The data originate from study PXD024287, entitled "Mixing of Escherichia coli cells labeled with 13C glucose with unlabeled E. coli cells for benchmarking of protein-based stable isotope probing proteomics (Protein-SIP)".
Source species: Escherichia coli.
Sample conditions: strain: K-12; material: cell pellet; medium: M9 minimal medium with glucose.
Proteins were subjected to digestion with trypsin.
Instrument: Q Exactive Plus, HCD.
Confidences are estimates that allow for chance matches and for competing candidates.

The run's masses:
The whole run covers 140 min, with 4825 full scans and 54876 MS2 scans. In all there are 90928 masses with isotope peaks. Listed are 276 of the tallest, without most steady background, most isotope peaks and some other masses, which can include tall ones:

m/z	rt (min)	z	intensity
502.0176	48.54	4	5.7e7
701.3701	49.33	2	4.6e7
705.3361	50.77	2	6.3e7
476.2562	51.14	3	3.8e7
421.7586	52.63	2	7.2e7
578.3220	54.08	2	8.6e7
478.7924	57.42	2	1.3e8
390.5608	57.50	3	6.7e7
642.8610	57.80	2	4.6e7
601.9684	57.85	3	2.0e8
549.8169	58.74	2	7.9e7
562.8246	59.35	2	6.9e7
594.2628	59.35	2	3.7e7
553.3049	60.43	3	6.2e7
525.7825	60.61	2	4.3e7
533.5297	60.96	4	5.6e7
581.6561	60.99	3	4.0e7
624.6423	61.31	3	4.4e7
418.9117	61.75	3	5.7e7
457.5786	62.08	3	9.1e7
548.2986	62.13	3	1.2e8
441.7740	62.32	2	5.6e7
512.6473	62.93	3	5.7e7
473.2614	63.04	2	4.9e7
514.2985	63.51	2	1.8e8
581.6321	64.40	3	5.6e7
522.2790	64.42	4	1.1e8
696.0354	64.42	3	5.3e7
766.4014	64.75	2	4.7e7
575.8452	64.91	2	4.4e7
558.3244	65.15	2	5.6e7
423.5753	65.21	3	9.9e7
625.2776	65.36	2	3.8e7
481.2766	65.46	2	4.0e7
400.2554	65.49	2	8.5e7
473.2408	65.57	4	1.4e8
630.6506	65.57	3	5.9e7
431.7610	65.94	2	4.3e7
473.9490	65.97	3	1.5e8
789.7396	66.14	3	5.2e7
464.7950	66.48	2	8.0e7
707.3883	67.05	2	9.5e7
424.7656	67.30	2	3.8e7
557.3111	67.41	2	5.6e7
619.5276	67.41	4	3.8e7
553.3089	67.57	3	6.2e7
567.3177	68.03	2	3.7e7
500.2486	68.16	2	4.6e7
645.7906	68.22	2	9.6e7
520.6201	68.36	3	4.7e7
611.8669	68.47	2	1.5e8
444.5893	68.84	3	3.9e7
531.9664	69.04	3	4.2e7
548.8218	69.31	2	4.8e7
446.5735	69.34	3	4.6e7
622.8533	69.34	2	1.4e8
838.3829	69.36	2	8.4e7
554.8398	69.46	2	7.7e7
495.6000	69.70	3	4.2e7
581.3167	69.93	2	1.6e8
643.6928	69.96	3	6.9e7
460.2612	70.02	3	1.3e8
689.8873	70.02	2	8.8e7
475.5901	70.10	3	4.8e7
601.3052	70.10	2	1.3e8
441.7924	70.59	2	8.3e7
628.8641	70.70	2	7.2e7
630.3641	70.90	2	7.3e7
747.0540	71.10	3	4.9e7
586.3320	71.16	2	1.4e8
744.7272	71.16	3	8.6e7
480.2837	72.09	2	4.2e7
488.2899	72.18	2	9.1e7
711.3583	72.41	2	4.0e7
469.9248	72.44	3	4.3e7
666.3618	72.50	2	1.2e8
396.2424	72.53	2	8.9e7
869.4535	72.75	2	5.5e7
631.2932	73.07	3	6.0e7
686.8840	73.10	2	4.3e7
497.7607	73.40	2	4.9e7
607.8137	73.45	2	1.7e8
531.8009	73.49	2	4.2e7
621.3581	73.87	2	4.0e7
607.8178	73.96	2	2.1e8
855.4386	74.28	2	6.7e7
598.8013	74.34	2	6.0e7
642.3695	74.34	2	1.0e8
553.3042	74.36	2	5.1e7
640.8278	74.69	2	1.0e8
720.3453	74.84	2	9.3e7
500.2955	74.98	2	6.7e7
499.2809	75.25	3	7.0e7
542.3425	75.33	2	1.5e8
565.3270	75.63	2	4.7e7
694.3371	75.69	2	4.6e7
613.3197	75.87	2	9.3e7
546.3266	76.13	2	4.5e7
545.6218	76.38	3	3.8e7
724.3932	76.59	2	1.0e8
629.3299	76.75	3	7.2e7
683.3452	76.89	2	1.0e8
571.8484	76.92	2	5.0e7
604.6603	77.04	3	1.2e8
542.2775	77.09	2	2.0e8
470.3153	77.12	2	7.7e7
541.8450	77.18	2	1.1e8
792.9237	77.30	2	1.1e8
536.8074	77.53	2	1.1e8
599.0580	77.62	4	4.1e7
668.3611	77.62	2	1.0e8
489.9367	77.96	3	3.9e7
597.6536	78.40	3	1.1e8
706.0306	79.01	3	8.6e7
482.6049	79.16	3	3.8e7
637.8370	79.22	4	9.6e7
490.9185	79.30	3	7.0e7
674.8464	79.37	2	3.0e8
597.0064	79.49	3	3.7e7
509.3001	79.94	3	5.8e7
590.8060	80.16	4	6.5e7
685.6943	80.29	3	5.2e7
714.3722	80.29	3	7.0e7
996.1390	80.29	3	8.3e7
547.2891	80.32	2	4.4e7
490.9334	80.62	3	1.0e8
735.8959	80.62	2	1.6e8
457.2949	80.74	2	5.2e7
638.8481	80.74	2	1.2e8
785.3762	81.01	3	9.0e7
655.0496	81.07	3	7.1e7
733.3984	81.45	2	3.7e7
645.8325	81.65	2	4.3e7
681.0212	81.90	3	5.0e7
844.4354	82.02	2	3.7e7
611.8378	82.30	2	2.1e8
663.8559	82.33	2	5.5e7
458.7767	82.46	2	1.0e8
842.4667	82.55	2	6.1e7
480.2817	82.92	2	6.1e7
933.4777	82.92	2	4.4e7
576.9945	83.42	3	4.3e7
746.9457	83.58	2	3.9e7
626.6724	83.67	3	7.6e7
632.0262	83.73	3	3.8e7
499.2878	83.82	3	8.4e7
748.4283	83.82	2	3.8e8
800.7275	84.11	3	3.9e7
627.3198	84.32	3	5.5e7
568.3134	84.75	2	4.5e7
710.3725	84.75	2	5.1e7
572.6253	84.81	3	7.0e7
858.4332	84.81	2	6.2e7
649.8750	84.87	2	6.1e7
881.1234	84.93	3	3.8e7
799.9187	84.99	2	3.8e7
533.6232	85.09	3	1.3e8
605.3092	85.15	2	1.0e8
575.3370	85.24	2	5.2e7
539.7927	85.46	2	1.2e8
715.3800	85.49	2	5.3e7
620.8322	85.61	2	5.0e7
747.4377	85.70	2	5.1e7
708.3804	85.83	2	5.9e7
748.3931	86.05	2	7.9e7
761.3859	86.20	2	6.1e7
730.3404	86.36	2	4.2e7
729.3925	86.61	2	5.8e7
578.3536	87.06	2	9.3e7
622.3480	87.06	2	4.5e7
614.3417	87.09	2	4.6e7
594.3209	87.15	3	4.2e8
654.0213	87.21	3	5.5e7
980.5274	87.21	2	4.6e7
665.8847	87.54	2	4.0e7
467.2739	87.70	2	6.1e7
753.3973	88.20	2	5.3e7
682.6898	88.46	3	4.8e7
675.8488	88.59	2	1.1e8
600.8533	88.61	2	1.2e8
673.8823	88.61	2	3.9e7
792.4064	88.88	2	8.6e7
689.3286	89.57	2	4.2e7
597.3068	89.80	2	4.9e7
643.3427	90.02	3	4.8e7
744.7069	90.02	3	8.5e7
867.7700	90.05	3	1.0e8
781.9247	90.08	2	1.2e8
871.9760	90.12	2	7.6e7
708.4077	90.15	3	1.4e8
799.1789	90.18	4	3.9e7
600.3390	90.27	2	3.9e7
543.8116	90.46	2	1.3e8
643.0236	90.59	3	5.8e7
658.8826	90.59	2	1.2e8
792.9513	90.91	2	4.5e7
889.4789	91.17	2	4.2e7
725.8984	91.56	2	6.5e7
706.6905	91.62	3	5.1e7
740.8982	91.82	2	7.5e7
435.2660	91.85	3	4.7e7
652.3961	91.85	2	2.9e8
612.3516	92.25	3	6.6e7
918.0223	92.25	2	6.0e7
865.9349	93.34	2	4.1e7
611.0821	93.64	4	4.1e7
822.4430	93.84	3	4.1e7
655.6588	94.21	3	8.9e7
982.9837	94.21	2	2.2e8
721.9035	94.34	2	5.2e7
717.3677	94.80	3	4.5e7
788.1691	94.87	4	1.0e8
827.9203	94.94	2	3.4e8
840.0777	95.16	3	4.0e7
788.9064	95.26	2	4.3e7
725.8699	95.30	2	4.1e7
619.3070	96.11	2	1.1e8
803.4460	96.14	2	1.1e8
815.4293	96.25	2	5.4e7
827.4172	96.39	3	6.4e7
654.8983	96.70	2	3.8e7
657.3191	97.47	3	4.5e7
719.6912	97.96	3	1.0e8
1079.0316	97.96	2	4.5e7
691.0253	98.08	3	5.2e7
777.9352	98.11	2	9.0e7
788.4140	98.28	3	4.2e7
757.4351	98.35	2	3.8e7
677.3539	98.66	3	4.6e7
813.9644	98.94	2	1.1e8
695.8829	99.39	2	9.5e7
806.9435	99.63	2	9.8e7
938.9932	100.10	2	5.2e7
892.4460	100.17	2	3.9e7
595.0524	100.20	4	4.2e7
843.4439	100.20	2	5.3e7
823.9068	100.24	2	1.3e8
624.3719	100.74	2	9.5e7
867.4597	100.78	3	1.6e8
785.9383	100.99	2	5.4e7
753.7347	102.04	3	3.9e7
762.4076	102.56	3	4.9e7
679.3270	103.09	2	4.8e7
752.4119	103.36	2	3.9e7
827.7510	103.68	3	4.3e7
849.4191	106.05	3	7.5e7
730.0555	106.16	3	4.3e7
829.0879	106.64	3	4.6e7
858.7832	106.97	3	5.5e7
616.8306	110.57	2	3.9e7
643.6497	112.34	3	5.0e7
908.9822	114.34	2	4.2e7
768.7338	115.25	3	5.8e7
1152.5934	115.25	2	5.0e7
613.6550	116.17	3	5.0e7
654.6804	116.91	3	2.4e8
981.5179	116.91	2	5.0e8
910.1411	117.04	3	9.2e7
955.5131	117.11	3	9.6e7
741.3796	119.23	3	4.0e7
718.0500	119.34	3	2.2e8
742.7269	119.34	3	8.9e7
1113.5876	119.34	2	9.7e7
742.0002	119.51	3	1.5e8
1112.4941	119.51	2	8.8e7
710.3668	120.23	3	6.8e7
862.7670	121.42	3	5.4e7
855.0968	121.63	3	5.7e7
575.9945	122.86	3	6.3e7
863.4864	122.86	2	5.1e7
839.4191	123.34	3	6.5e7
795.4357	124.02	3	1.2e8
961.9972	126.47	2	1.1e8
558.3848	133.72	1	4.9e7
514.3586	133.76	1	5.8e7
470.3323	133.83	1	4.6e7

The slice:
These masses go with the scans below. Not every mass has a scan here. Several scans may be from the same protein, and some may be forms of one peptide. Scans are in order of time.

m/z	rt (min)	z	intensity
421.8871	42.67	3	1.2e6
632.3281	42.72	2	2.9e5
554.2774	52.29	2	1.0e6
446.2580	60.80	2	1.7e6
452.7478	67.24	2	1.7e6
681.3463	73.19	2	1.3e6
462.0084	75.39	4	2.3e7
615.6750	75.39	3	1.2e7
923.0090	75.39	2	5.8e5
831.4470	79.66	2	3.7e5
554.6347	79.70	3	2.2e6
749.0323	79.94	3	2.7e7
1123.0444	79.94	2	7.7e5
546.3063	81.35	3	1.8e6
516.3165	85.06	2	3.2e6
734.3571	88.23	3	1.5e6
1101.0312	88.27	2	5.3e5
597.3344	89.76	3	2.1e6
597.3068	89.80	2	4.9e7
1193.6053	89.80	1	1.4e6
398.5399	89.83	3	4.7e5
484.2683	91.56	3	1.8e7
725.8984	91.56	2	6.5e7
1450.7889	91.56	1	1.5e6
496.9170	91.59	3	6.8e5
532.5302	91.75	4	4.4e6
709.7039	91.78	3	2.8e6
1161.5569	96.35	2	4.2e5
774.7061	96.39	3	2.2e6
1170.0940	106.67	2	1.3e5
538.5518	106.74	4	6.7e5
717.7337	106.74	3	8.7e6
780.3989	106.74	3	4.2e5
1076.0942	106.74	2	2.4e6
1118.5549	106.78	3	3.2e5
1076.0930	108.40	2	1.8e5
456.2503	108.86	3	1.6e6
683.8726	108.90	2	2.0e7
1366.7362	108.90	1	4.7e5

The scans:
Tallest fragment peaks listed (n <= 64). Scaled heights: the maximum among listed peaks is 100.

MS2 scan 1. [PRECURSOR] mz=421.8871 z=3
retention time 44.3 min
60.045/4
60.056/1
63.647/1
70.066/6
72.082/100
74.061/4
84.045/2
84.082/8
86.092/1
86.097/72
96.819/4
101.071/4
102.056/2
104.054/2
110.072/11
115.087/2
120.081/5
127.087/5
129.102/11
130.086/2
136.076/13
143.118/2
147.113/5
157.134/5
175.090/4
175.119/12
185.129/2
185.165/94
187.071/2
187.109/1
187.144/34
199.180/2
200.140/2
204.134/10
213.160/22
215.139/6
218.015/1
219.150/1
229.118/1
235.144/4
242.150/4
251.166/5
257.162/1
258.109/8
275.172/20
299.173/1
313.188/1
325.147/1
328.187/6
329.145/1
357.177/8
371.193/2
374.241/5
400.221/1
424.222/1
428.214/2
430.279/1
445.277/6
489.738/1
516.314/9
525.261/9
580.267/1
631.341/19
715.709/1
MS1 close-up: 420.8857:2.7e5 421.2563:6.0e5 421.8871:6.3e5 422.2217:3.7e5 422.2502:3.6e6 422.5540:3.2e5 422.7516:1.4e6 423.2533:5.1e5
Ranking:
1. TIAMGSSDGLRR: 0.90
From: ATP synthase subunit beta (atpD, P0ABB6)
Interpreted peaks: 175.119: y(1), 251.166: y(4)++, 424.222: y(8)++, 489.738: y(9)++, 525.261: y(10)++, 215.139: b(2), 74.061: a(1), 187.144: a(2), 60.045: imm S, 86.097: imm L/I, 104.054: imm M
Probable co-eluting peptide: VLDAAVAGK/2 at m/z 422.25, with 147.113: y(1), 204.134: y(2), 213.160: b(2), 275.172: y(3), 328.187: b(3), 374.241: y(4), 445.277: y(5), 516.314: y(6), 631.341: y(7)

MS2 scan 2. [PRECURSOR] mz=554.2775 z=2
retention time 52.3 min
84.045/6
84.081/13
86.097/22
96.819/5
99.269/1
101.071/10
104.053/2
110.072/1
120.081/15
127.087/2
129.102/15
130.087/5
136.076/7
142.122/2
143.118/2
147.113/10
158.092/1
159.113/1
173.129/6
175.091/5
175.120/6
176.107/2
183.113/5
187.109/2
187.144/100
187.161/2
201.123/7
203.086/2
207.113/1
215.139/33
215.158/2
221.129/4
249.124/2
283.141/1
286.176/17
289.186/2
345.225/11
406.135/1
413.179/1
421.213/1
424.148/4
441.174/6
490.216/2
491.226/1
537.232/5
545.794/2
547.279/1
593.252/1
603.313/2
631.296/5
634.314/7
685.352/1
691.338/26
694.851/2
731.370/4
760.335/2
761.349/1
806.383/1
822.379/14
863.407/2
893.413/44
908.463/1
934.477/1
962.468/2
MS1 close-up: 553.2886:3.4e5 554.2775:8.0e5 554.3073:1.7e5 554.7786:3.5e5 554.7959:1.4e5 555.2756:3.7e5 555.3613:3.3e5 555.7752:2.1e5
Ranking:
1. TIAMGSSDGLR: 0.99
From: ATP synthase subunit beta (atpD, P0ABB6)
Interpreted peaks: 175.120: y(1), 345.225: y(3), 547.279: y(5), 634.314: y(6), 691.338: y(7), 822.379: y(8), 893.413: y(9), 215.139: b(2), 286.176: b(3), 158.092: y(1)-NH3, 187.144: a(2), 175.091: int(AM-CO), 203.086: int(AM), 86.097: imm L/I, 104.053: imm M

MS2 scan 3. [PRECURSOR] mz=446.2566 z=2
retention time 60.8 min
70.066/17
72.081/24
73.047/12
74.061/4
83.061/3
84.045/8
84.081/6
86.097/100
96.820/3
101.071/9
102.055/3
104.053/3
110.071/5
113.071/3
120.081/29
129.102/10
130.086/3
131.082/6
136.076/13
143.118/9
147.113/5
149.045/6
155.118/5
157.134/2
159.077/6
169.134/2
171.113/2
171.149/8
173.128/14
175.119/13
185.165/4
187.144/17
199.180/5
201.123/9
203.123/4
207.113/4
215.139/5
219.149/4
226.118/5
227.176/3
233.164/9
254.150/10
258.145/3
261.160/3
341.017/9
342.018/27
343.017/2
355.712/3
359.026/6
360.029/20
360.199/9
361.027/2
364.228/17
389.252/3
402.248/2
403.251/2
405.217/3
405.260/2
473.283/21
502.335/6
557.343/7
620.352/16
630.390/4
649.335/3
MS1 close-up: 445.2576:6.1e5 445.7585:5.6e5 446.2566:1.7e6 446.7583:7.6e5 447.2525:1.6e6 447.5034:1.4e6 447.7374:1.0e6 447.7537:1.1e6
Ranking:
1. ASLFINAR: 0.99
From: Cysteine desulfurase (sufS, Q7ADI4)
Interpreted peaks: 175.119: y(1), 360.199: y(3), 473.283: y(4), 620.352: y(5), 159.077: b(2), 254.150: b(3)-H2O, 131.082: a(2), 86.097: imm L/I, 120.081: imm F

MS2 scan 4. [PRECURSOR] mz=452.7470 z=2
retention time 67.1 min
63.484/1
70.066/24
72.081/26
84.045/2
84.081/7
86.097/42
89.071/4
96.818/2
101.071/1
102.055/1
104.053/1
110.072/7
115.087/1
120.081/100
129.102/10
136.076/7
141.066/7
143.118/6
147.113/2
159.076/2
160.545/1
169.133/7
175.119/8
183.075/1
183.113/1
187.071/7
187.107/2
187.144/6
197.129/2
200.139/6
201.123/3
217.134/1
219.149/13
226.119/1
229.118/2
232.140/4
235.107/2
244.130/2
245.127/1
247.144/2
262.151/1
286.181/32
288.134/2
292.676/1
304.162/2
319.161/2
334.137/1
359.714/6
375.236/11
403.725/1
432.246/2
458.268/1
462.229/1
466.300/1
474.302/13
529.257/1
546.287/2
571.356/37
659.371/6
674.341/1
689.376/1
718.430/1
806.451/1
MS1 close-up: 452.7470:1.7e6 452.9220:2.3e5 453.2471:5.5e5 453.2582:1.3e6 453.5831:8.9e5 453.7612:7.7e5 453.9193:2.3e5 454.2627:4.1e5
Ranking:
1. ADFPVLSR: 0.99
From: Cysteine desulfurase (sufS, Q7ADI4)
Interpreted peaks: 175.119: y(1), 262.151: y(2), 375.236: y(3), 474.302: y(4), 571.356: y(5), 286.181: y(5)++, 718.430: y(6), 359.714: y(6)++, 187.071: b(2), 334.137: b(3), 245.127: y(2)-NH3, 159.076: a(2), 169.133: int(PV-CO), 183.113: int(LS-H2O), 197.129: int(PV), 201.123: int(LS), 70.066: imm P, 72.081: imm V, 86.097: imm L/I, 120.081: imm F
Probable co-eluting peptide: VFLNIGDK/2 at m/z 453.26, with 147.113: y(1), 247.144: b(2), 319.161: y(3), 432.246: y(4), 546.287: y(5), 659.371: y(6)

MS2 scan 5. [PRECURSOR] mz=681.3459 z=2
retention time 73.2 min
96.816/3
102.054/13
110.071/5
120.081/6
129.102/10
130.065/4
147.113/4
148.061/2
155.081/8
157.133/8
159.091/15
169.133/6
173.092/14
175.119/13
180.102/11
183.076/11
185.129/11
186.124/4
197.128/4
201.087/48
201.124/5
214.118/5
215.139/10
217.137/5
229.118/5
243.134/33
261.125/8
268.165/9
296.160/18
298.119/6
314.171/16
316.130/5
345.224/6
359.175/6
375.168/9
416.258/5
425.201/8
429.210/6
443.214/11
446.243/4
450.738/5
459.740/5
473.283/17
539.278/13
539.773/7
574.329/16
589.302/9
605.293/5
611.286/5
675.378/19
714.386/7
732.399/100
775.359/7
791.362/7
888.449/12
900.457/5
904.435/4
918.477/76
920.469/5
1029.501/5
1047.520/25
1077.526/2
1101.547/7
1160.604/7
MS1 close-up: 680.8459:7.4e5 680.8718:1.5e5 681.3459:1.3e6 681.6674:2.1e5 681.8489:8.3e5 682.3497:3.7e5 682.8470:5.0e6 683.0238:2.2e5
Ranking:
1. EALEWGTTGAGLR picked at isotope +1: 0.90
Interpreted peaks: 175.119: y(1), 345.224: y(3), 416.258: y(4), 473.283: y(5), 574.329: y(6), 675.378: y(7), 732.399: y(8), 918.477: y(9), 459.740: y(9)++, 1047.520: y(10), 1160.604: y(11), 201.087: b(2), 314.171: b(3), 443.214: b(4), 714.386: y(8)-H2O, 450.738: y(9)-H2O++, 1029.501: y(10)-H2O, 183.076: b(2)-H2O, 296.160: b(3)-H2O, 425.201: b(4)-H2O, 611.286: b(5)-H2O, 102.054: a(1), 173.092: a(2), 157.133: int(AL-CO), 185.129: int(AL), 215.139: int(LE-CO), 243.134: int(LE), 298.119: int(EW-H2O), 316.130: int(EW), 429.210: int(LEW), 159.091: imm W

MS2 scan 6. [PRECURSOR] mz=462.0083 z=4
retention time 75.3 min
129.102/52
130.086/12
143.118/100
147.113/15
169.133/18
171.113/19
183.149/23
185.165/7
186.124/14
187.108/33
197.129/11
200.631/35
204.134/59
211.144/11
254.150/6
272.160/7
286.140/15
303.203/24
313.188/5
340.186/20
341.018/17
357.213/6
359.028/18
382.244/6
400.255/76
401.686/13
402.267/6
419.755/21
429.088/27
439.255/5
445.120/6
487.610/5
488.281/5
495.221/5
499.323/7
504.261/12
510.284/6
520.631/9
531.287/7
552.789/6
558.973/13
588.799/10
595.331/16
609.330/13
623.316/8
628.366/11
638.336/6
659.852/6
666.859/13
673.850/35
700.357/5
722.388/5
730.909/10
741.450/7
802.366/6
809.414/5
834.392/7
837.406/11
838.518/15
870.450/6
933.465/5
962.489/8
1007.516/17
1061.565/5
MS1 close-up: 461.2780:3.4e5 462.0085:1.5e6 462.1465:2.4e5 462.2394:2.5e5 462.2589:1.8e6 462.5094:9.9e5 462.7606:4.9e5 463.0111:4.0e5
Ranking:
1. GLDVKDLEHPIEVPVGK: 0.99
From: ATP synthase subunit beta (atpD, P0ABB6)
Interpreted peaks: 147.113: y(1), 204.134: y(2), 303.203: y(3), 400.255: y(4), 200.631: y(4)++, 499.323: y(5), 628.366: y(6), 741.450: y(7), 419.755: y(8)++, 488.281: y(9)++, 666.859: y(12)++, 730.909: y(13)++, 487.610: y(13)+++, 520.631: y(14)+++, 558.973: y(15)+++, 171.113: b(2), 286.140: b(3), 870.450: b(8), 1007.516: b(9), 504.261: b(9)++, 552.789: b(10)++, 609.330: b(11)++, 673.850: b(12)++, 129.102: y(1)-H2O, 130.086: y(1)-NH3, 186.124: y(2)-H2O, 187.108: y(2)-NH3, 382.244: y(4)-H2O, 722.388: y(13)-NH3++, 143.118: a(2), 169.133: int(VP-CO), 183.149: int(PI-CO), 197.129: int(VP), 211.144: int(PI), 254.150: int(PVG), 340.186: int(PIE), 357.213: int(KDL), 439.255: int(PIEV), 495.221: int(DLEH)

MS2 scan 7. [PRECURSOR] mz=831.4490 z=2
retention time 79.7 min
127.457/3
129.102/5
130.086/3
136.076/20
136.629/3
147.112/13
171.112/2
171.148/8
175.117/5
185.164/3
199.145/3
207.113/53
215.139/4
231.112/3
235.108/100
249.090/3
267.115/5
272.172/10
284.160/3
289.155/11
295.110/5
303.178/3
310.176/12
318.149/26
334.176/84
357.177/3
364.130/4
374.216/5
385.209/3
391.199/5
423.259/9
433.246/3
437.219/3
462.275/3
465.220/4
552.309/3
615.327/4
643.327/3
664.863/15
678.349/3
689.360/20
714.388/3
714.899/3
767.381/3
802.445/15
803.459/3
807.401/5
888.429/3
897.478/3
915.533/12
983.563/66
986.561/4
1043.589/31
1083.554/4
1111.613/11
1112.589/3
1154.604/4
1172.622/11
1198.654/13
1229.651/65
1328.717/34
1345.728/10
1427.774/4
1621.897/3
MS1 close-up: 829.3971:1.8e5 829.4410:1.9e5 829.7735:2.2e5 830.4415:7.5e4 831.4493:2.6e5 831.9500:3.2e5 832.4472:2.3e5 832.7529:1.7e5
Ranking:
1. AYVVGEGALIHELYK: 0.99
From: Ribonucleotide monophosphatase NagD (nagD, P0AF25)
Interpreted peaks: 147.112: y(1), 310.176: y(2), 423.259: y(3), 552.309: y(4), 689.360: y(5), 802.445: y(6), 915.533: y(7), 986.561: y(8), 1043.589: y(9), 1172.622: y(10), 1229.651: y(11), 615.327: y(11)++, 1328.717: y(12), 664.863: y(12)++, 1427.774: y(13), 714.388: y(13)++, 235.108: b(2), 334.176: b(3), 433.246: b(4), 129.102: y(1)-H2O, 130.086: y(1)-NH3, 1154.604: y(10)-H2O, 207.113: a(2), 171.148: int(VV-CO), 199.145: int(VV), 385.209: int(VVGE), 136.076: imm Y

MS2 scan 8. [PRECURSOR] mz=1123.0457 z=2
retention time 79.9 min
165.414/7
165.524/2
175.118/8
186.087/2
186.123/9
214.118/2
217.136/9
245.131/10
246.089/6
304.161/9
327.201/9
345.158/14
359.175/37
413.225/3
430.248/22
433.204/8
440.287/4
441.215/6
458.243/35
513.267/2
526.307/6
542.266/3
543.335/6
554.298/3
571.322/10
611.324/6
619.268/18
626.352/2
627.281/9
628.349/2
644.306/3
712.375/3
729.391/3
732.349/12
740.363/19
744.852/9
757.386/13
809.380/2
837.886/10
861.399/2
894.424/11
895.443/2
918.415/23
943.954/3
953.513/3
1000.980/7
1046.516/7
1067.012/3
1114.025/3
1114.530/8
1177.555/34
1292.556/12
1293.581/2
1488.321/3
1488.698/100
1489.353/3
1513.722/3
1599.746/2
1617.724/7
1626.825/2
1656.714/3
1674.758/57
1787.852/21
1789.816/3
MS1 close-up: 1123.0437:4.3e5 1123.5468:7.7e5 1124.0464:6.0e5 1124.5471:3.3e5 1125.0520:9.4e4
Ranking:
1. IMNVLGEPVDMKGEIGEEER: 0.99
From: ATP synthase subunit beta (atpD, P0ABB6)
Interpreted peaks: 175.118: y(1), 304.161: y(2), 433.204: y(3), 619.268: y(5), 732.349: y(6), 861.399: y(7), 918.415: y(8), 1046.516: y(9), 1177.555: y(10), 1292.556: y(11), 1488.698: y(13), 744.852: y(13)++, 1617.724: y(14), 809.380: y(14)++, 1674.758: y(15), 837.886: y(15)++, 1787.852: y(16), 894.424: y(16)++, 943.954: y(17)++, 1000.980: y(18)++, 245.131: b(2), 359.175: b(3), 458.243: b(4), 571.322: b(5), 628.349: b(6), 757.386: b(7), 953.513: b(9), 1513.722: b(14), 1626.825: b(15), 1599.746: y(14)-H2O, 441.215: b(4)-NH3, 554.298: b(5)-NH3, 611.324: b(6)-NH3, 740.363: b(7)-NH3, 217.136: a(2), 430.248: a(4), 543.335: a(5), 729.391: a(7), 1114.025: p-H2O++, 1114.530: p-NH3++, 186.123: int(KG), 214.118: int(NV), 246.089: int(MN), 327.201: int(NVL), 345.158: int(MNV)

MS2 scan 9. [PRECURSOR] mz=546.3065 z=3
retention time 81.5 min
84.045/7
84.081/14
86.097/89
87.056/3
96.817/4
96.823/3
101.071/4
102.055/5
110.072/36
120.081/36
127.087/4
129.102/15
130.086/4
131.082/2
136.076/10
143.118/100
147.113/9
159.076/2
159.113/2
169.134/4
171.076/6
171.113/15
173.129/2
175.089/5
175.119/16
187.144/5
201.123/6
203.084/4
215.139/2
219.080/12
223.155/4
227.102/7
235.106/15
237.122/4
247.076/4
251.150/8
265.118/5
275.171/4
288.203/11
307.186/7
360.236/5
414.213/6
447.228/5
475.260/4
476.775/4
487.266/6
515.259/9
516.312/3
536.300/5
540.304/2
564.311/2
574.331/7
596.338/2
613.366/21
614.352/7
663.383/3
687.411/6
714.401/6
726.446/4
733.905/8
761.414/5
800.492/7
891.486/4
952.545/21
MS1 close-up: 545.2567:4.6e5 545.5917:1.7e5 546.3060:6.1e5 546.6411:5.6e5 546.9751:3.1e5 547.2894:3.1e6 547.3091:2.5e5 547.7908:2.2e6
Ranking:
1. GLTYLHPEIPVEIR: 0.99
From: Glycogen debranching enzyme (glgX, Q8X6X8)
Interpreted peaks: 175.119: y(1), 288.203: y(2), 516.312: y(4), 613.366: y(5), 307.186: y(5)++, 726.446: y(6), 952.545: y(8), 476.775: y(8)++, 733.905: y(12)++, 171.113: b(2), 596.338: y(5)-NH3, 536.300: y(9)-H2O++, 447.228: b(8)-H2O++, 143.118: a(2), 540.304: p-H2O+++, 187.144: int(LT-CO), 215.139: int(LT), 223.155: int(LH-CO), 227.102: int(PE), 237.122: int(TY-CO), 251.150: int(LH), 265.118: int(TY), 414.213: int(YLH), 515.259: int(TYLH), 84.045: imm E-H2O, 86.097: imm L/I, 102.055: imm E, 110.072: imm H, 136.076: imm Y

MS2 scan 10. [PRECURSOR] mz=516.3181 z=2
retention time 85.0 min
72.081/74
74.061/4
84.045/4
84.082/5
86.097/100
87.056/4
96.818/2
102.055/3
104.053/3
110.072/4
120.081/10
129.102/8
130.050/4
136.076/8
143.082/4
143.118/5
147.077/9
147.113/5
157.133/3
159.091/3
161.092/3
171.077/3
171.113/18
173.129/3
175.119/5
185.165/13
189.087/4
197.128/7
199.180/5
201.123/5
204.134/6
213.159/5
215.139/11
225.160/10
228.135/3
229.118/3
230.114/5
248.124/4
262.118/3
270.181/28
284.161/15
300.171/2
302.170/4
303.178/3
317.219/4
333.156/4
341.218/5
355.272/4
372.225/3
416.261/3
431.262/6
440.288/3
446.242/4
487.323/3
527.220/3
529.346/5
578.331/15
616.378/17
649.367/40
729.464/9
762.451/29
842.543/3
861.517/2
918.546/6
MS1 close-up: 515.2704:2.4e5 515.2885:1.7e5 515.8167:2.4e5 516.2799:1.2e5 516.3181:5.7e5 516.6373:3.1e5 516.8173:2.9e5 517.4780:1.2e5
Ranking:
1. LGVIAFNLGK: 0.99
From: Cysteine desulfurase (sufS, Q7ADI4)
Interpreted peaks: 147.113: y(1), 204.134: y(2), 317.219: y(3), 431.262: y(4), 578.331: y(5), 649.367: y(6), 762.451: y(7), 861.517: y(8), 918.546: y(9), 171.113: b(2), 270.181: b(3), 129.102: y(1)-H2O, 143.118: a(2), 185.165: int(VI-CO), 213.159: int(VI), 228.135: int(NL), 262.118: int(FN), 333.156: int(AFN), 341.218: int(GVIA), 446.242: int(IAFN), 72.081: imm V, 84.082: imm K-NH3, 86.097: imm L/I, 87.056: imm N, 120.081: imm F

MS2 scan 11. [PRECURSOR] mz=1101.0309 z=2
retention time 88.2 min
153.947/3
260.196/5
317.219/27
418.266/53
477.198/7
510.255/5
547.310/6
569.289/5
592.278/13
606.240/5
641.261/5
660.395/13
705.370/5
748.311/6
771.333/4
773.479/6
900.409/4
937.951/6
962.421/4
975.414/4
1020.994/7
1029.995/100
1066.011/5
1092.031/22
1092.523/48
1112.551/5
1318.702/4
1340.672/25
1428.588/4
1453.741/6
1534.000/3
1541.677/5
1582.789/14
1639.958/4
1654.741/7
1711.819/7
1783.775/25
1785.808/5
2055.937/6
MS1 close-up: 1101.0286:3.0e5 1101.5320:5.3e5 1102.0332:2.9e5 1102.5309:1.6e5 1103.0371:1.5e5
Ranking:
1. AAPSYEELSNSQELLETGIK with a sodium ion in place of a proton (+21.982 Da) (unlocalised): 0.90
From: ATP synthase subunit beta (atpD, P0ABB6)
Interpreted peaks: 260.196: y(2), 317.219: y(3), 418.266: y(4), 547.310: y(5), 660.395: y(6), 773.479: y(7), 1340.672: y(12), 1453.741: y(13), 1582.789: y(14), 1711.819: y(15), 937.951: y(16)++, 1029.995: y(18)++, 748.311: b(7), 1428.588: b(13), 1541.677: b(14), 1654.741: b(15), 1783.775: b(16), 1020.994: y(18)-H2O++, 1092.031: p-H2O++, 1092.523: p-NH3++, 477.198: int(PSYE), 606.240: int(PSYEE)

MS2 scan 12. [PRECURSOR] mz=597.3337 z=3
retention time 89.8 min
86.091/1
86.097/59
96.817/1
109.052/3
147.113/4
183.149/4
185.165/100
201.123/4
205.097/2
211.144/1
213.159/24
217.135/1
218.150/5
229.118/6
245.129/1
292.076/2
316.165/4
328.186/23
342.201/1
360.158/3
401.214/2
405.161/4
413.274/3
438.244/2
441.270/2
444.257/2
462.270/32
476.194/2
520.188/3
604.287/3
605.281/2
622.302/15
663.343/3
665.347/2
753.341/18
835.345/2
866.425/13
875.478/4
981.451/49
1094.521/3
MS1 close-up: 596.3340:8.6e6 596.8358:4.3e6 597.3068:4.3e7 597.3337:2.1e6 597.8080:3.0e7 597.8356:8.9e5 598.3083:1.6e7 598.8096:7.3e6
Ranking:
1. KAYVVGEGALIHELYK: 0.60
2. something else: 0.40
From: Ribonucleotide monophosphatase NagD (nagD, P0AF25), if the peptide is right
Interpreted peaks: 147.113: y(1), 462.270: b(4), 875.478: b(9), 444.257: b(4)-H2O, 86.097: imm L/I
Probable co-eluting peptide: VIDLMC(cam)PFAK/2 at m/z 597.31, with 213.159: b(2), 218.150: y(2), 328.186: b(3), 441.270: b(4), 622.302: y(5), 753.341: y(6), 866.425: y(7), 981.451: y(8)

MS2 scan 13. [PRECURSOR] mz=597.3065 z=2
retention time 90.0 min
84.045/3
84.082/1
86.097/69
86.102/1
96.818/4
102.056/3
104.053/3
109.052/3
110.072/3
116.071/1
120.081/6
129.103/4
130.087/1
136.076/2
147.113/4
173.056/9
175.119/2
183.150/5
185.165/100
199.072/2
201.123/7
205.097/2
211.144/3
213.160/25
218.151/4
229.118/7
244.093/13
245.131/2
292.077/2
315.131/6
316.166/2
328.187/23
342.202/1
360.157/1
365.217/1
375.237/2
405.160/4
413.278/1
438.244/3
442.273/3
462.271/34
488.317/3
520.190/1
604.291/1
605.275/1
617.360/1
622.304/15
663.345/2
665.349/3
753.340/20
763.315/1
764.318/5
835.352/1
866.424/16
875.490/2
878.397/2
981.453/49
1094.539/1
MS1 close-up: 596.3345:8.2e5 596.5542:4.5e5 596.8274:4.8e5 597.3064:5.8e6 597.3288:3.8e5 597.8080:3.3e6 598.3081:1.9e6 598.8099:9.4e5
Ranking:
1. VIDLMC(cam)PFAK: 0.99
From: ATP synthase subunit beta (atpD, P0ABB6)
Interpreted peaks: 147.113: y(1), 218.151: y(2), 365.217: y(3), 462.271: y(4), 622.304: y(5), 753.340: y(6), 866.424: y(7), 981.453: y(8), 1094.539: y(9), 213.160: b(2), 328.187: b(3), 129.103: y(1)-H2O, 130.087: y(1)-NH3, 201.123: y(2)-NH3, 605.275: y(5)-NH3, 185.165: a(2), 229.118: int(ID), 245.131: int(LM), 292.077: int(MC(cam)), 316.166: int(PFA), 342.202: int(IDL), 360.157: int(DLM), 405.160: int(LMC(cam)), 520.190: int(DLMC(cam)), 84.082: imm K-NH3, 86.097: imm L/I, 104.053: imm M, 120.081: imm F

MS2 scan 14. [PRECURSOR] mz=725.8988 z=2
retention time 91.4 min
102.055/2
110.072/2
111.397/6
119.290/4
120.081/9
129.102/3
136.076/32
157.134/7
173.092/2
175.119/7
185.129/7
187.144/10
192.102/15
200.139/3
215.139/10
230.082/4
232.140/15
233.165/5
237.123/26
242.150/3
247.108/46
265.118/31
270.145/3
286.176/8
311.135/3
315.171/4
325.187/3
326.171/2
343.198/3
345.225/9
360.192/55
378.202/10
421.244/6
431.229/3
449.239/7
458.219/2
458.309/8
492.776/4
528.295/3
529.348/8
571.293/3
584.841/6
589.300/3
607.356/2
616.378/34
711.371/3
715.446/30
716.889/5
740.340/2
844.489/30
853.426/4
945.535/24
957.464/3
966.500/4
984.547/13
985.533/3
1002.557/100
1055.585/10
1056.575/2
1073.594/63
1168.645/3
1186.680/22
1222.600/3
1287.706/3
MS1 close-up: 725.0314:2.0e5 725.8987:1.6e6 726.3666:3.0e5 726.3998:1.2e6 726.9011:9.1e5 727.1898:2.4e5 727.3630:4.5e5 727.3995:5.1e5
Ranking:
1. YTLAGTEVSALLGR: 0.99
From: ATP synthase subunit beta (atpD, P0ABB6)
Interpreted peaks: 175.119: y(1), 232.140: y(2), 345.225: y(3), 458.309: y(4), 529.348: y(5), 616.378: y(6), 715.446: y(7), 844.489: y(8), 945.535: y(9), 1002.557: y(10), 1073.594: y(11), 1186.680: y(12), 265.118: b(2), 378.202: b(3), 449.239: b(4), 984.547: y(10)-H2O, 985.533: y(10)-NH3, 492.776: y(10)-H2O++, 1055.585: y(11)-H2O, 1056.575: y(11)-NH3, 528.295: y(11)-H2O++, 584.841: y(12)-H2O++, 247.108: b(2)-H2O, 360.192: b(3)-H2O, 431.229: b(4)-H2O, 589.300: b(6)-H2O, 237.123: a(2), 421.244: a(4), 716.889: p-H2O++, 157.134: int(LA-CO), 185.129: int(LA), 187.144: int(TL-CO), 215.139: int(TL), 242.150: int(LAG), 286.176: int(TLA), 343.198: int(TLAG), 102.055: imm E, 136.076: imm Y

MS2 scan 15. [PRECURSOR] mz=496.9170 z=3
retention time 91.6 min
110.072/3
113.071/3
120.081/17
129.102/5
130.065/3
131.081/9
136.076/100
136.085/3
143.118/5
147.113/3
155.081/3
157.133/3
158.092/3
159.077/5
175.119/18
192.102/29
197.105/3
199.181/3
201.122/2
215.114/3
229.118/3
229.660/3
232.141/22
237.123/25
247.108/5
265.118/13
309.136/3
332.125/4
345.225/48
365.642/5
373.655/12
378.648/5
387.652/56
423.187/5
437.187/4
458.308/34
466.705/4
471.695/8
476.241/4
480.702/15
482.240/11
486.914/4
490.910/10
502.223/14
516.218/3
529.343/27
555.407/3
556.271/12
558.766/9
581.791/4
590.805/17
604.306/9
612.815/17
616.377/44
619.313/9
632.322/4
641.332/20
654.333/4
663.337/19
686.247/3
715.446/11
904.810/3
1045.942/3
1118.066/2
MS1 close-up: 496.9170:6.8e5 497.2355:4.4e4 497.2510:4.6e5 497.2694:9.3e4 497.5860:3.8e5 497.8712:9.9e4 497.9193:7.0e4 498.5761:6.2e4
Against scan 14, the neutral mass is about 37.95 Da heavier. Shared peaks include that scan's b(2), y(1), y(2), y(3), y(4), y(5), y(6) and y(7).
Ranking:
1. YTLAGTEVSALLGR with a calcium ion in place of two protons (+37.947 Da); the site is not settled: 0.90
From: ATP synthase subunit beta (atpD, P0ABB6)
Interpreted peaks: 175.119: y(1), 232.141: y(2), 345.225: y(3), 458.308: y(4), 229.660: y(4)++, 529.343: y(5), 616.377: y(6), 715.446: y(7), 556.271: y(11)++, 612.815: y(12)++, 663.337: y(13)++, 265.118: b(2), 158.092: y(1)-NH3, 215.114: y(2)-NH3, 604.306: y(12)-NH3++, 654.333: y(13)-H2O++, 247.108: b(2)-H2O, 237.123: a(2), 490.910: p-H2O+++, 131.081: int(GT-CO), 159.077: int(GT), 136.076: imm Y

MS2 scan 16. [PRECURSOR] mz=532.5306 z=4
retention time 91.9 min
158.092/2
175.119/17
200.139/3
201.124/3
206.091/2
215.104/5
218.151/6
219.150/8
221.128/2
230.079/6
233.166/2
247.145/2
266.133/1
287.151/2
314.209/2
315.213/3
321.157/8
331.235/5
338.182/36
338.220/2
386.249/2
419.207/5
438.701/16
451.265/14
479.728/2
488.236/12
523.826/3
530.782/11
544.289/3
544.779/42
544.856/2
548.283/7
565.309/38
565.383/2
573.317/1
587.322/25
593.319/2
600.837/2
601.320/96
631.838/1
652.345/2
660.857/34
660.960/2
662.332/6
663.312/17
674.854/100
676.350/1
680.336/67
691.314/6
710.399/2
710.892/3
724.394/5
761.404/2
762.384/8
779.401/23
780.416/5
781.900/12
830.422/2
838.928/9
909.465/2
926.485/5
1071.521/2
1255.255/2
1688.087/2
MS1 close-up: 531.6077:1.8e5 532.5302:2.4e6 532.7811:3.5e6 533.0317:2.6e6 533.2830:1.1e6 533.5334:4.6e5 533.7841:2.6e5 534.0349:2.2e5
Ranking:
1. FRDEGRDVLLFVDNIYR: 0.99
From: ATP synthase subunit beta (atpD, P0ABB6)
Interpreted peaks: 175.119: y(1), 338.182: y(2), 451.265: y(3), 565.309: y(4), 680.336: y(5), 779.401: y(6), 419.207: b(3), 438.701: b(7)++, 488.236: b(8)++, 544.779: b(9)++, 601.320: b(10)++, 674.854: b(11)++, 724.394: b(12)++, 781.900: b(13)++, 838.928: b(14)++, 158.092: y(1)-NH3, 321.157: y(2)-NH3, 548.283: y(4)-NH3, 662.332: y(5)-H2O, 663.312: y(5)-NH3, 762.384: y(6)-NH3, 287.151: b(2)-NH3, 1071.521: b(9)-NH3, 215.104: int(DV), 219.150: int(FV-CO), 230.079: int(DN), 247.145: int(FV)

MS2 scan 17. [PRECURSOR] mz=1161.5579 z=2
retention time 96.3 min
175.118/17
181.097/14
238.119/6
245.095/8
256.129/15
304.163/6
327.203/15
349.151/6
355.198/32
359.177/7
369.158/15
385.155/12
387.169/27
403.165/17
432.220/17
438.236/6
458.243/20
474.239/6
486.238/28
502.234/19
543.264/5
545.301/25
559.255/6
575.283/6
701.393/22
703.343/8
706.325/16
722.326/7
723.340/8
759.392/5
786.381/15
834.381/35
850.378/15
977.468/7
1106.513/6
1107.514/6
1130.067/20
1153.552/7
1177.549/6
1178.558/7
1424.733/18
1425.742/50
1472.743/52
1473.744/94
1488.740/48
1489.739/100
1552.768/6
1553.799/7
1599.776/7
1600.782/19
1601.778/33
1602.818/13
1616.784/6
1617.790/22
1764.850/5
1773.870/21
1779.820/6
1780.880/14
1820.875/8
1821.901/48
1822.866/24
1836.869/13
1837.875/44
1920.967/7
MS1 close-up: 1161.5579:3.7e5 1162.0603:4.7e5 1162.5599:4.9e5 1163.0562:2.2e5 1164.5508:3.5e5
Ranking:
1. MPSAVGYQPTLAEEM(ox)GVLQER: 0.99
From: ATP synthase subunit beta (atpD, P0ABB6)
Interpreted peaks: 175.118: y(1), 304.163: y(2), 432.220: y(3), 545.301: y(4), 701.393: y(6), 977.468: y(8), 1106.513: y(9), 1177.549: y(10), 1488.740: y(13), 1616.784: y(14), 1836.869: y(16), 387.169: b(4), 486.238: b(5), 543.264: b(6), 706.325: b(7), 834.381: b(8), 1424.733: y(13)-CH4SO, 1599.776: y(14)-NH3, 369.158: b(4)-H2O, 359.177: a(4), 458.243: a(5), 238.119: int(PSA-H2O), 256.129: int(PSA), 349.151: int(GYQ), 355.198: int(PSAV), 575.283: int(PSAVGY), 1107.514: y(9) isotope, 1178.558: y(10) isotope

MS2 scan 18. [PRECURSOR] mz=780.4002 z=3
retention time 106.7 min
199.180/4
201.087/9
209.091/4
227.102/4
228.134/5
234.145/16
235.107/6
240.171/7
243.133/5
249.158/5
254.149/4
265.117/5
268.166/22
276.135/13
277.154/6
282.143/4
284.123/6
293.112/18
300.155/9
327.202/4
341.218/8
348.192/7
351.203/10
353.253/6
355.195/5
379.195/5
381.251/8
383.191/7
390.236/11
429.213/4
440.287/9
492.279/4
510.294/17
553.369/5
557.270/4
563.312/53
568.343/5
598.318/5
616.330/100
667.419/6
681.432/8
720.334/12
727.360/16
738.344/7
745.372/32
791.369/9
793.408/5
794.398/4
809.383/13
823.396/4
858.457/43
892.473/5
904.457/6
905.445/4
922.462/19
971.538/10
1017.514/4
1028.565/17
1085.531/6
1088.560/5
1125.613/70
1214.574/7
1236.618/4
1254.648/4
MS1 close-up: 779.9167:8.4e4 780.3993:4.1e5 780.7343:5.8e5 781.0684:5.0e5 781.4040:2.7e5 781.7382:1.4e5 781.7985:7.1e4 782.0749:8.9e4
Ranking:
1. EAVFQYALYEPGLLEPEGVSK: 0.99
From: Pyridoxal phosphate phosphatase YigL (yigL, P27848)
Interpreted peaks: 234.145: y(2), 390.236: y(4), 616.330: y(6), 745.372: y(7), 858.457: y(8), 971.538: y(9), 1028.565: y(10), 1125.613: y(11), 563.312: y(11)++, 1254.648: y(12), 201.087: b(2), 300.155: b(3), 738.344: b(6), 809.383: b(7), 922.462: b(8), 1085.531: b(9), 1214.574: b(10), 598.318: y(6)-H2O, 727.360: y(7)-H2O, 282.143: b(3)-H2O, 429.213: b(4)-H2O, 557.270: b(5)-H2O, 720.334: b(6)-H2O, 791.369: b(7)-H2O, 904.457: b(8)-H2O, 905.445: b(8)-NH3, 209.091: int(EP-H2O), 227.102: int(EP), 235.107: int(YA), 243.133: int(LE), 249.158: int(LY-CO), 265.117: int(YE-CO), 268.166: int(PGL), 276.135: int(FQ), 277.154: int(LY), 284.123: int(EPG), 293.112: int(YE), 348.192: int(YAL), 381.251: int(PGLL), 383.191: int(PEGV), 510.294: int(PGLLE)

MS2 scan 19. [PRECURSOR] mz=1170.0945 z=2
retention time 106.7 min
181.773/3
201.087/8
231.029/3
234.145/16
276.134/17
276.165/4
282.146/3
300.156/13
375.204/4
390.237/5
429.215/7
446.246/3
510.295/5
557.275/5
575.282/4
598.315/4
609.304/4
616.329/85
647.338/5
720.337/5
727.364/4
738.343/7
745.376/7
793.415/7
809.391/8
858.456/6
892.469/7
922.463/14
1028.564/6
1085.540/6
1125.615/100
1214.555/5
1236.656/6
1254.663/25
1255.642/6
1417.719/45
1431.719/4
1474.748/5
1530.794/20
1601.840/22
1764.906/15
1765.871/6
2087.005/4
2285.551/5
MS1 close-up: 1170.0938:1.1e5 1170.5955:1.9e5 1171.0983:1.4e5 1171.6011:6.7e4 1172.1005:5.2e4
Same neutral mass as scan 18, in a different charge state and at about the same time. The peaks in common include that scan's y(2), y(4), y(6), y(7), y(8), y(10), y(11) and y(12).
Ranking:
1. EAVFQYALYEPGLLEPEGVSK: 0.99
From: Pyridoxal phosphate phosphatase YigL (yigL, P27848)
Interpreted peaks: 234.145: y(2), 390.237: y(4), 616.329: y(6), 745.376: y(7), 858.456: y(8), 1028.564: y(10), 1125.615: y(11), 1254.663: y(12), 1417.719: y(13), 1530.794: y(14), 1601.840: y(15), 1764.906: y(16), 201.087: b(2), 300.156: b(3), 575.282: b(5), 738.343: b(6), 809.391: b(7), 922.463: b(8), 1085.540: b(9), 598.315: y(6)-H2O, 727.364: y(7)-H2O, 1236.656: y(12)-H2O, 282.146: b(3)-H2O, 429.215: b(4)-H2O, 557.275: b(5)-H2O, 720.337: b(6)-H2O, 276.134: int(FQ), 375.204: int(VFQ), 510.295: int(PGLLE)

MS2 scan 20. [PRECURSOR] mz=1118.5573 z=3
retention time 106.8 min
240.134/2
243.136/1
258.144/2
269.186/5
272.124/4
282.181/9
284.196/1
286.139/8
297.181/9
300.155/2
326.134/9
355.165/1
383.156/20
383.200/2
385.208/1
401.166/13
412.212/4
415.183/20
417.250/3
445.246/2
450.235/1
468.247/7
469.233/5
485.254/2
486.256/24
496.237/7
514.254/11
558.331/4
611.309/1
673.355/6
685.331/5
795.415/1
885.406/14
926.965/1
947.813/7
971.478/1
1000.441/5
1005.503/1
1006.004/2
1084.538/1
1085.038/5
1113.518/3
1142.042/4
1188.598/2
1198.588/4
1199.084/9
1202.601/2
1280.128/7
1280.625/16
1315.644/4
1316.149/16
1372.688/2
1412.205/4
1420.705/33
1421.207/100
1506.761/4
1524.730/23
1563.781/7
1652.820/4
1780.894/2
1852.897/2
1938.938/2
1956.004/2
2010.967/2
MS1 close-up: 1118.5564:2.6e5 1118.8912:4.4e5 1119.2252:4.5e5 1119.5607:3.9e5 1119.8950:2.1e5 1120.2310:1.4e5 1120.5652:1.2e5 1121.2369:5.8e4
Ranking:
1. EVN(deam)GLPLAYLDSAASAQKPSQVIDAEAEFYR: 0.95
From: Cysteine desulfurase (sufS, Q7ADI4)
Interpreted peaks: 485.254: y(3), 685.331: y(5), 885.406: y(7), 1000.441: y(8), 1113.518: y(9), 1524.730: y(13), 1652.820: y(14), 1780.894: y(15), 1938.938: y(17), 1005.503: y(18)++, 1084.538: y(20)++, 1142.042: y(21)++, 1198.588: y(22)++, 1280.128: y(23)++, 1315.644: y(24)++, 1420.705: y(26)++, 401.166: b(4), 514.254: b(5), 611.309: b(6), 795.415: b(8), 1412.205: y(26)-NH3++, 326.134: b(3)-H2O, 383.156: b(4)-H2O, 496.237: b(5)-H2O, 486.256: a(5), 272.124: int(VN(deam)G), 282.181: int(PLA), 286.139: int(N(deam)GL), 300.155: int(IDA), 385.208: int(VN(deam)GL), 445.246: int(PLAY), 558.331: int(PLAYL), 673.355: int(PLAYLD), 1006.004: y(18)++ isotope, 1199.084: y(22)++ isotope, 1280.625: y(23)++ isotope, 1421.207: y(26)++ isotope

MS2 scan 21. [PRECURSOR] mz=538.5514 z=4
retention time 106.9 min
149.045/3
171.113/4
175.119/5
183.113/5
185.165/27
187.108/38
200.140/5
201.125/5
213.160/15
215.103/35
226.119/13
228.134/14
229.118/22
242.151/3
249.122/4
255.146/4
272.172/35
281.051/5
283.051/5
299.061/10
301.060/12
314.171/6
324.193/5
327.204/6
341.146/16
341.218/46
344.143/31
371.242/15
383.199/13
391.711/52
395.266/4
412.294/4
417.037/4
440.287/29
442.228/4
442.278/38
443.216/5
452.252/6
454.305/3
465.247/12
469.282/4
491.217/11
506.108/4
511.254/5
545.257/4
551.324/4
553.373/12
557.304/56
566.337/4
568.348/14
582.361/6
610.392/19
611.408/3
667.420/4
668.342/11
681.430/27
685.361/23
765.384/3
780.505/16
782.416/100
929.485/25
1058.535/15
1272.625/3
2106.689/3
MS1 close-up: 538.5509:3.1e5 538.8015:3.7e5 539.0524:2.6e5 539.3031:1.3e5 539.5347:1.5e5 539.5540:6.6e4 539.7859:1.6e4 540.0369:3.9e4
Ranking:
1. IVQVIGAVVDVEFPQDAVPR: 0.99
From: ATP synthase subunit beta (atpD, P0ABB6)
Interpreted peaks: 175.119: y(1), 272.172: y(2), 371.242: y(3), 442.278: y(4), 557.304: y(5), 685.361: y(6), 782.416: y(7), 391.711: y(7)++, 929.485: y(8), 465.247: y(8)++, 1058.535: y(9), 1272.625: y(11), 213.160: b(2), 341.218: b(3), 440.287: b(4), 553.373: b(5), 610.392: b(6), 681.430: b(7), 780.505: b(8), 255.146: y(2)-NH3, 668.342: y(6)-NH3, 765.384: y(7)-NH3, 383.199: y(7)-NH3++, 324.193: b(3)-NH3, 185.165: a(2), 412.294: a(4), 171.113: int(IG), 187.108: int(VD-CO), 200.140: int(VQ-CO), 201.125: int(VE-CO), 215.103: int(VD), 226.119: int(PQ), 228.134: int(VQ), 229.118: int(VE), 242.151: int(IGA), 314.171: int(VVD), 327.204: int(VQV), 341.146: int(PQD), 344.143: int(DVE), 443.216: int(VDVE), 491.217: int(DVEF), 511.254: int(PQDAV)

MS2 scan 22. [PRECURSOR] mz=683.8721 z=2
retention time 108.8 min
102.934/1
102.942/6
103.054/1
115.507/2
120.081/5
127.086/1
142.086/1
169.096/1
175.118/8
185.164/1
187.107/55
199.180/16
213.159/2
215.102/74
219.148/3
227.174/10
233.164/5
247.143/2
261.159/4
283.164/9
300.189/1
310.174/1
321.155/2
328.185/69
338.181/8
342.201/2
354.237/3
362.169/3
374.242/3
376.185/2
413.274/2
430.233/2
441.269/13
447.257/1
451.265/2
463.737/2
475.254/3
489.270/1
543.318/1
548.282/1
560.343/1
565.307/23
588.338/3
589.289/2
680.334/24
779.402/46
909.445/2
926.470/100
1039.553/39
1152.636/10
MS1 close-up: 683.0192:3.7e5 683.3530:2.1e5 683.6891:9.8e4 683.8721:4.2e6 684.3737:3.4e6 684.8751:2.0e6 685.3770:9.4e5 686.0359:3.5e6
Compared with scan 16, the neutral mass is about 760.36 Da lighter. The peaks in common include scan 16's y(1), y(2), y(3), y(4), y(5) and y(6).
Ranking:
1. DVLLFVDNIYR: 0.99
From: ATP synthase subunit beta (atpD, P0ABB6)
Interpreted peaks: 175.118: y(1), 338.181: y(2), 451.265: y(3), 565.307: y(4), 680.334: y(5), 779.402: y(6), 926.470: y(7), 463.737: y(7)++, 1039.553: y(8), 1152.636: y(9), 215.102: b(2), 328.185: b(3), 441.269: b(4), 588.338: b(5), 321.155: y(2)-NH3, 548.282: y(4)-NH3, 909.445: y(7)-NH3, 310.174: b(3)-H2O, 187.107: a(2), 300.189: a(3), 413.274: a(4), 560.343: a(5), 185.164: int(VL-CO), 199.180: int(LL-CO), 213.159: int(VL), 219.148: int(FV-CO), 227.174: int(LL), 233.164: int(LF-CO), 247.143: int(FV), 261.159: int(LF), 362.169: int(FVD), 374.242: int(LLF), 475.254: int(LFVD), 120.081: imm F

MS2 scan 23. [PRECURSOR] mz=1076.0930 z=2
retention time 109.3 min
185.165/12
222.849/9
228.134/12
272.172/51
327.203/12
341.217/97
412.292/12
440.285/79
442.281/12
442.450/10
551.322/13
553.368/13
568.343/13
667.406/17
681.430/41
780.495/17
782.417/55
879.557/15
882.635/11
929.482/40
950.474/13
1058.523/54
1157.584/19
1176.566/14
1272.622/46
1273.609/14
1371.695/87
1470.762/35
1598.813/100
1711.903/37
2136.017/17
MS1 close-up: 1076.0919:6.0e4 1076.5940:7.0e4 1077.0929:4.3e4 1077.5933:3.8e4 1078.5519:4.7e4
Same neutral mass as scan 21, in a different charge state, but 2 min later. Shared peaks include scan 21's b(7), b(8), y(2), y(4), y(7), y(8), y(9) and y(11).
Ranking:
1. IVQVIGAVVDVEFPQDAVPR: 0.99
From: ATP synthase subunit beta (atpD, P0ABB6)
Interpreted peaks: 272.172: y(2), 442.281: y(4), 782.417: y(7), 929.482: y(8), 1058.523: y(9), 1157.584: y(10), 1272.622: y(11), 1371.695: y(12), 1470.762: y(13), 1598.813: y(15), 1711.903: y(16), 341.217: b(3), 440.285: b(4), 553.368: b(5), 681.430: b(7), 780.495: b(8), 879.557: b(9), 185.165: a(2), 412.292: a(4), 228.134: int(VQ), 327.203: int(VQV)

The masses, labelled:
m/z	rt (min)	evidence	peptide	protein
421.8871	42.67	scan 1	TIAMGSSDGLRR	atpD
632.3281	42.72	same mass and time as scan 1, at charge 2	TIAMGSSDGLRR	atpD
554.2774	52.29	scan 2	TIAMGSSDGLR	atpD
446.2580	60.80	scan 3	ASLFINAR	sufS
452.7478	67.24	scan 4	ADFPVLSR	sufS
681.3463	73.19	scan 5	EALEWGTTGAGLR picked at isotope +1	-
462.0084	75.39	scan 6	GLDVKDLEHPIEVPVGK	atpD
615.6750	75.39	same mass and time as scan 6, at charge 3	GLDVKDLEHPIEVPVGK	atpD
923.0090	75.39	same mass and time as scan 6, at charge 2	GLDVKDLEHPIEVPVGK	atpD
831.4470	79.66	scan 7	AYVVGEGALIHELYK	nagD
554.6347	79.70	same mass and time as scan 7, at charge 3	AYVVGEGALIHELYK	nagD
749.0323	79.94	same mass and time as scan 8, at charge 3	IMNVLGEPVDMKGEIGEEER	atpD
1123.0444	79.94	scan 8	IMNVLGEPVDMKGEIGEEER	atpD
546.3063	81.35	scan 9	GLTYLHPEIPVEIR	glgX
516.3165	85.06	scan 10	LGVIAFNLGK	sufS
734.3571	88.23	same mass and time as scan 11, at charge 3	AAPSYEELSNSQELLETGIK plus a sodium ion in place of a proton (+21.982 Da), site not determined	atpD
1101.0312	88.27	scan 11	AAPSYEELSNSQELLETGIK, carrying a sodium ion in place of a proton (+21.982 Da) at an undetermined site	atpD
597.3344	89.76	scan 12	KAYVVGEGALIHELYK (uncertain)	nagD, if the peptide is right
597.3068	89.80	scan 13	VIDLMC(cam)PFAK	atpD
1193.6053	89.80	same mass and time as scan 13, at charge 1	VIDLMC(cam)PFAK	atpD
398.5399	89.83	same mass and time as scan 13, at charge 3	VIDLMC(cam)PFAK	atpD
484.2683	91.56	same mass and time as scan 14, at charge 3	YTLAGTEVSALLGR	atpD
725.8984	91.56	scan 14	YTLAGTEVSALLGR	atpD
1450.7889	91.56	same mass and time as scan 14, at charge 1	YTLAGTEVSALLGR	atpD
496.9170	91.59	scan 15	YTLAGTEVSALLGR and a calcium ion in place of two protons (+37.947 Da), position not fixed by the fragments	atpD
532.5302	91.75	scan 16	FRDEGRDVLLFVDNIYR	atpD
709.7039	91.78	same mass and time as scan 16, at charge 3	FRDEGRDVLLFVDNIYR	atpD
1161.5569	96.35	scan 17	MPSAVGYQPTLAEEM(ox)GVLQER	atpD
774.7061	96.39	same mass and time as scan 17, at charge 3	MPSAVGYQPTLAEEM(ox)GVLQER	atpD
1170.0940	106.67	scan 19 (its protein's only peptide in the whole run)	EAVFQYALYEPGLLEPEGVSK	yigL (rests on one peptide)
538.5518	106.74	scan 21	IVQVIGAVVDVEFPQDAVPR	atpD
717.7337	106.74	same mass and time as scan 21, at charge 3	IVQVIGAVVDVEFPQDAVPR	atpD
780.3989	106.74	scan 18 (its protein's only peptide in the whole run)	EAVFQYALYEPGLLEPEGVSK	yigL (rests on one peptide)
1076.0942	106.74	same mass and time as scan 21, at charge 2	IVQVIGAVVDVEFPQDAVPR	atpD
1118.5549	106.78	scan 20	EVN(deam)GLPLAYLDSAASAQKPSQVIDAEAEFYR	sufS
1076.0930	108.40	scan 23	IVQVIGAVVDVEFPQDAVPR	atpD
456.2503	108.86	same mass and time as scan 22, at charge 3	DVLLFVDNIYR	atpD
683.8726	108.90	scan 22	DVLLFVDNIYR	atpD
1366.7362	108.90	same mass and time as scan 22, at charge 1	DVLLFVDNIYR	atpD

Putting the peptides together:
- Scans 1, 2, 6, 8, 11, 13, 14, 15, 16, 17, 21, 22 and 23: 11 peptides of ATP synthase subunit beta (atpD, P0ABB6). These scans cover residues 6-25, 54-82, 88-107, 113-142 and 231-282 of its 460 residues.
- Scans 3, 4, 10 and 20: 4 peptides of Cysteine desulfurase (sufS, Q7ADI4). These scans cover residues 10-48, 76-83 and 332-341 of its 406 residues.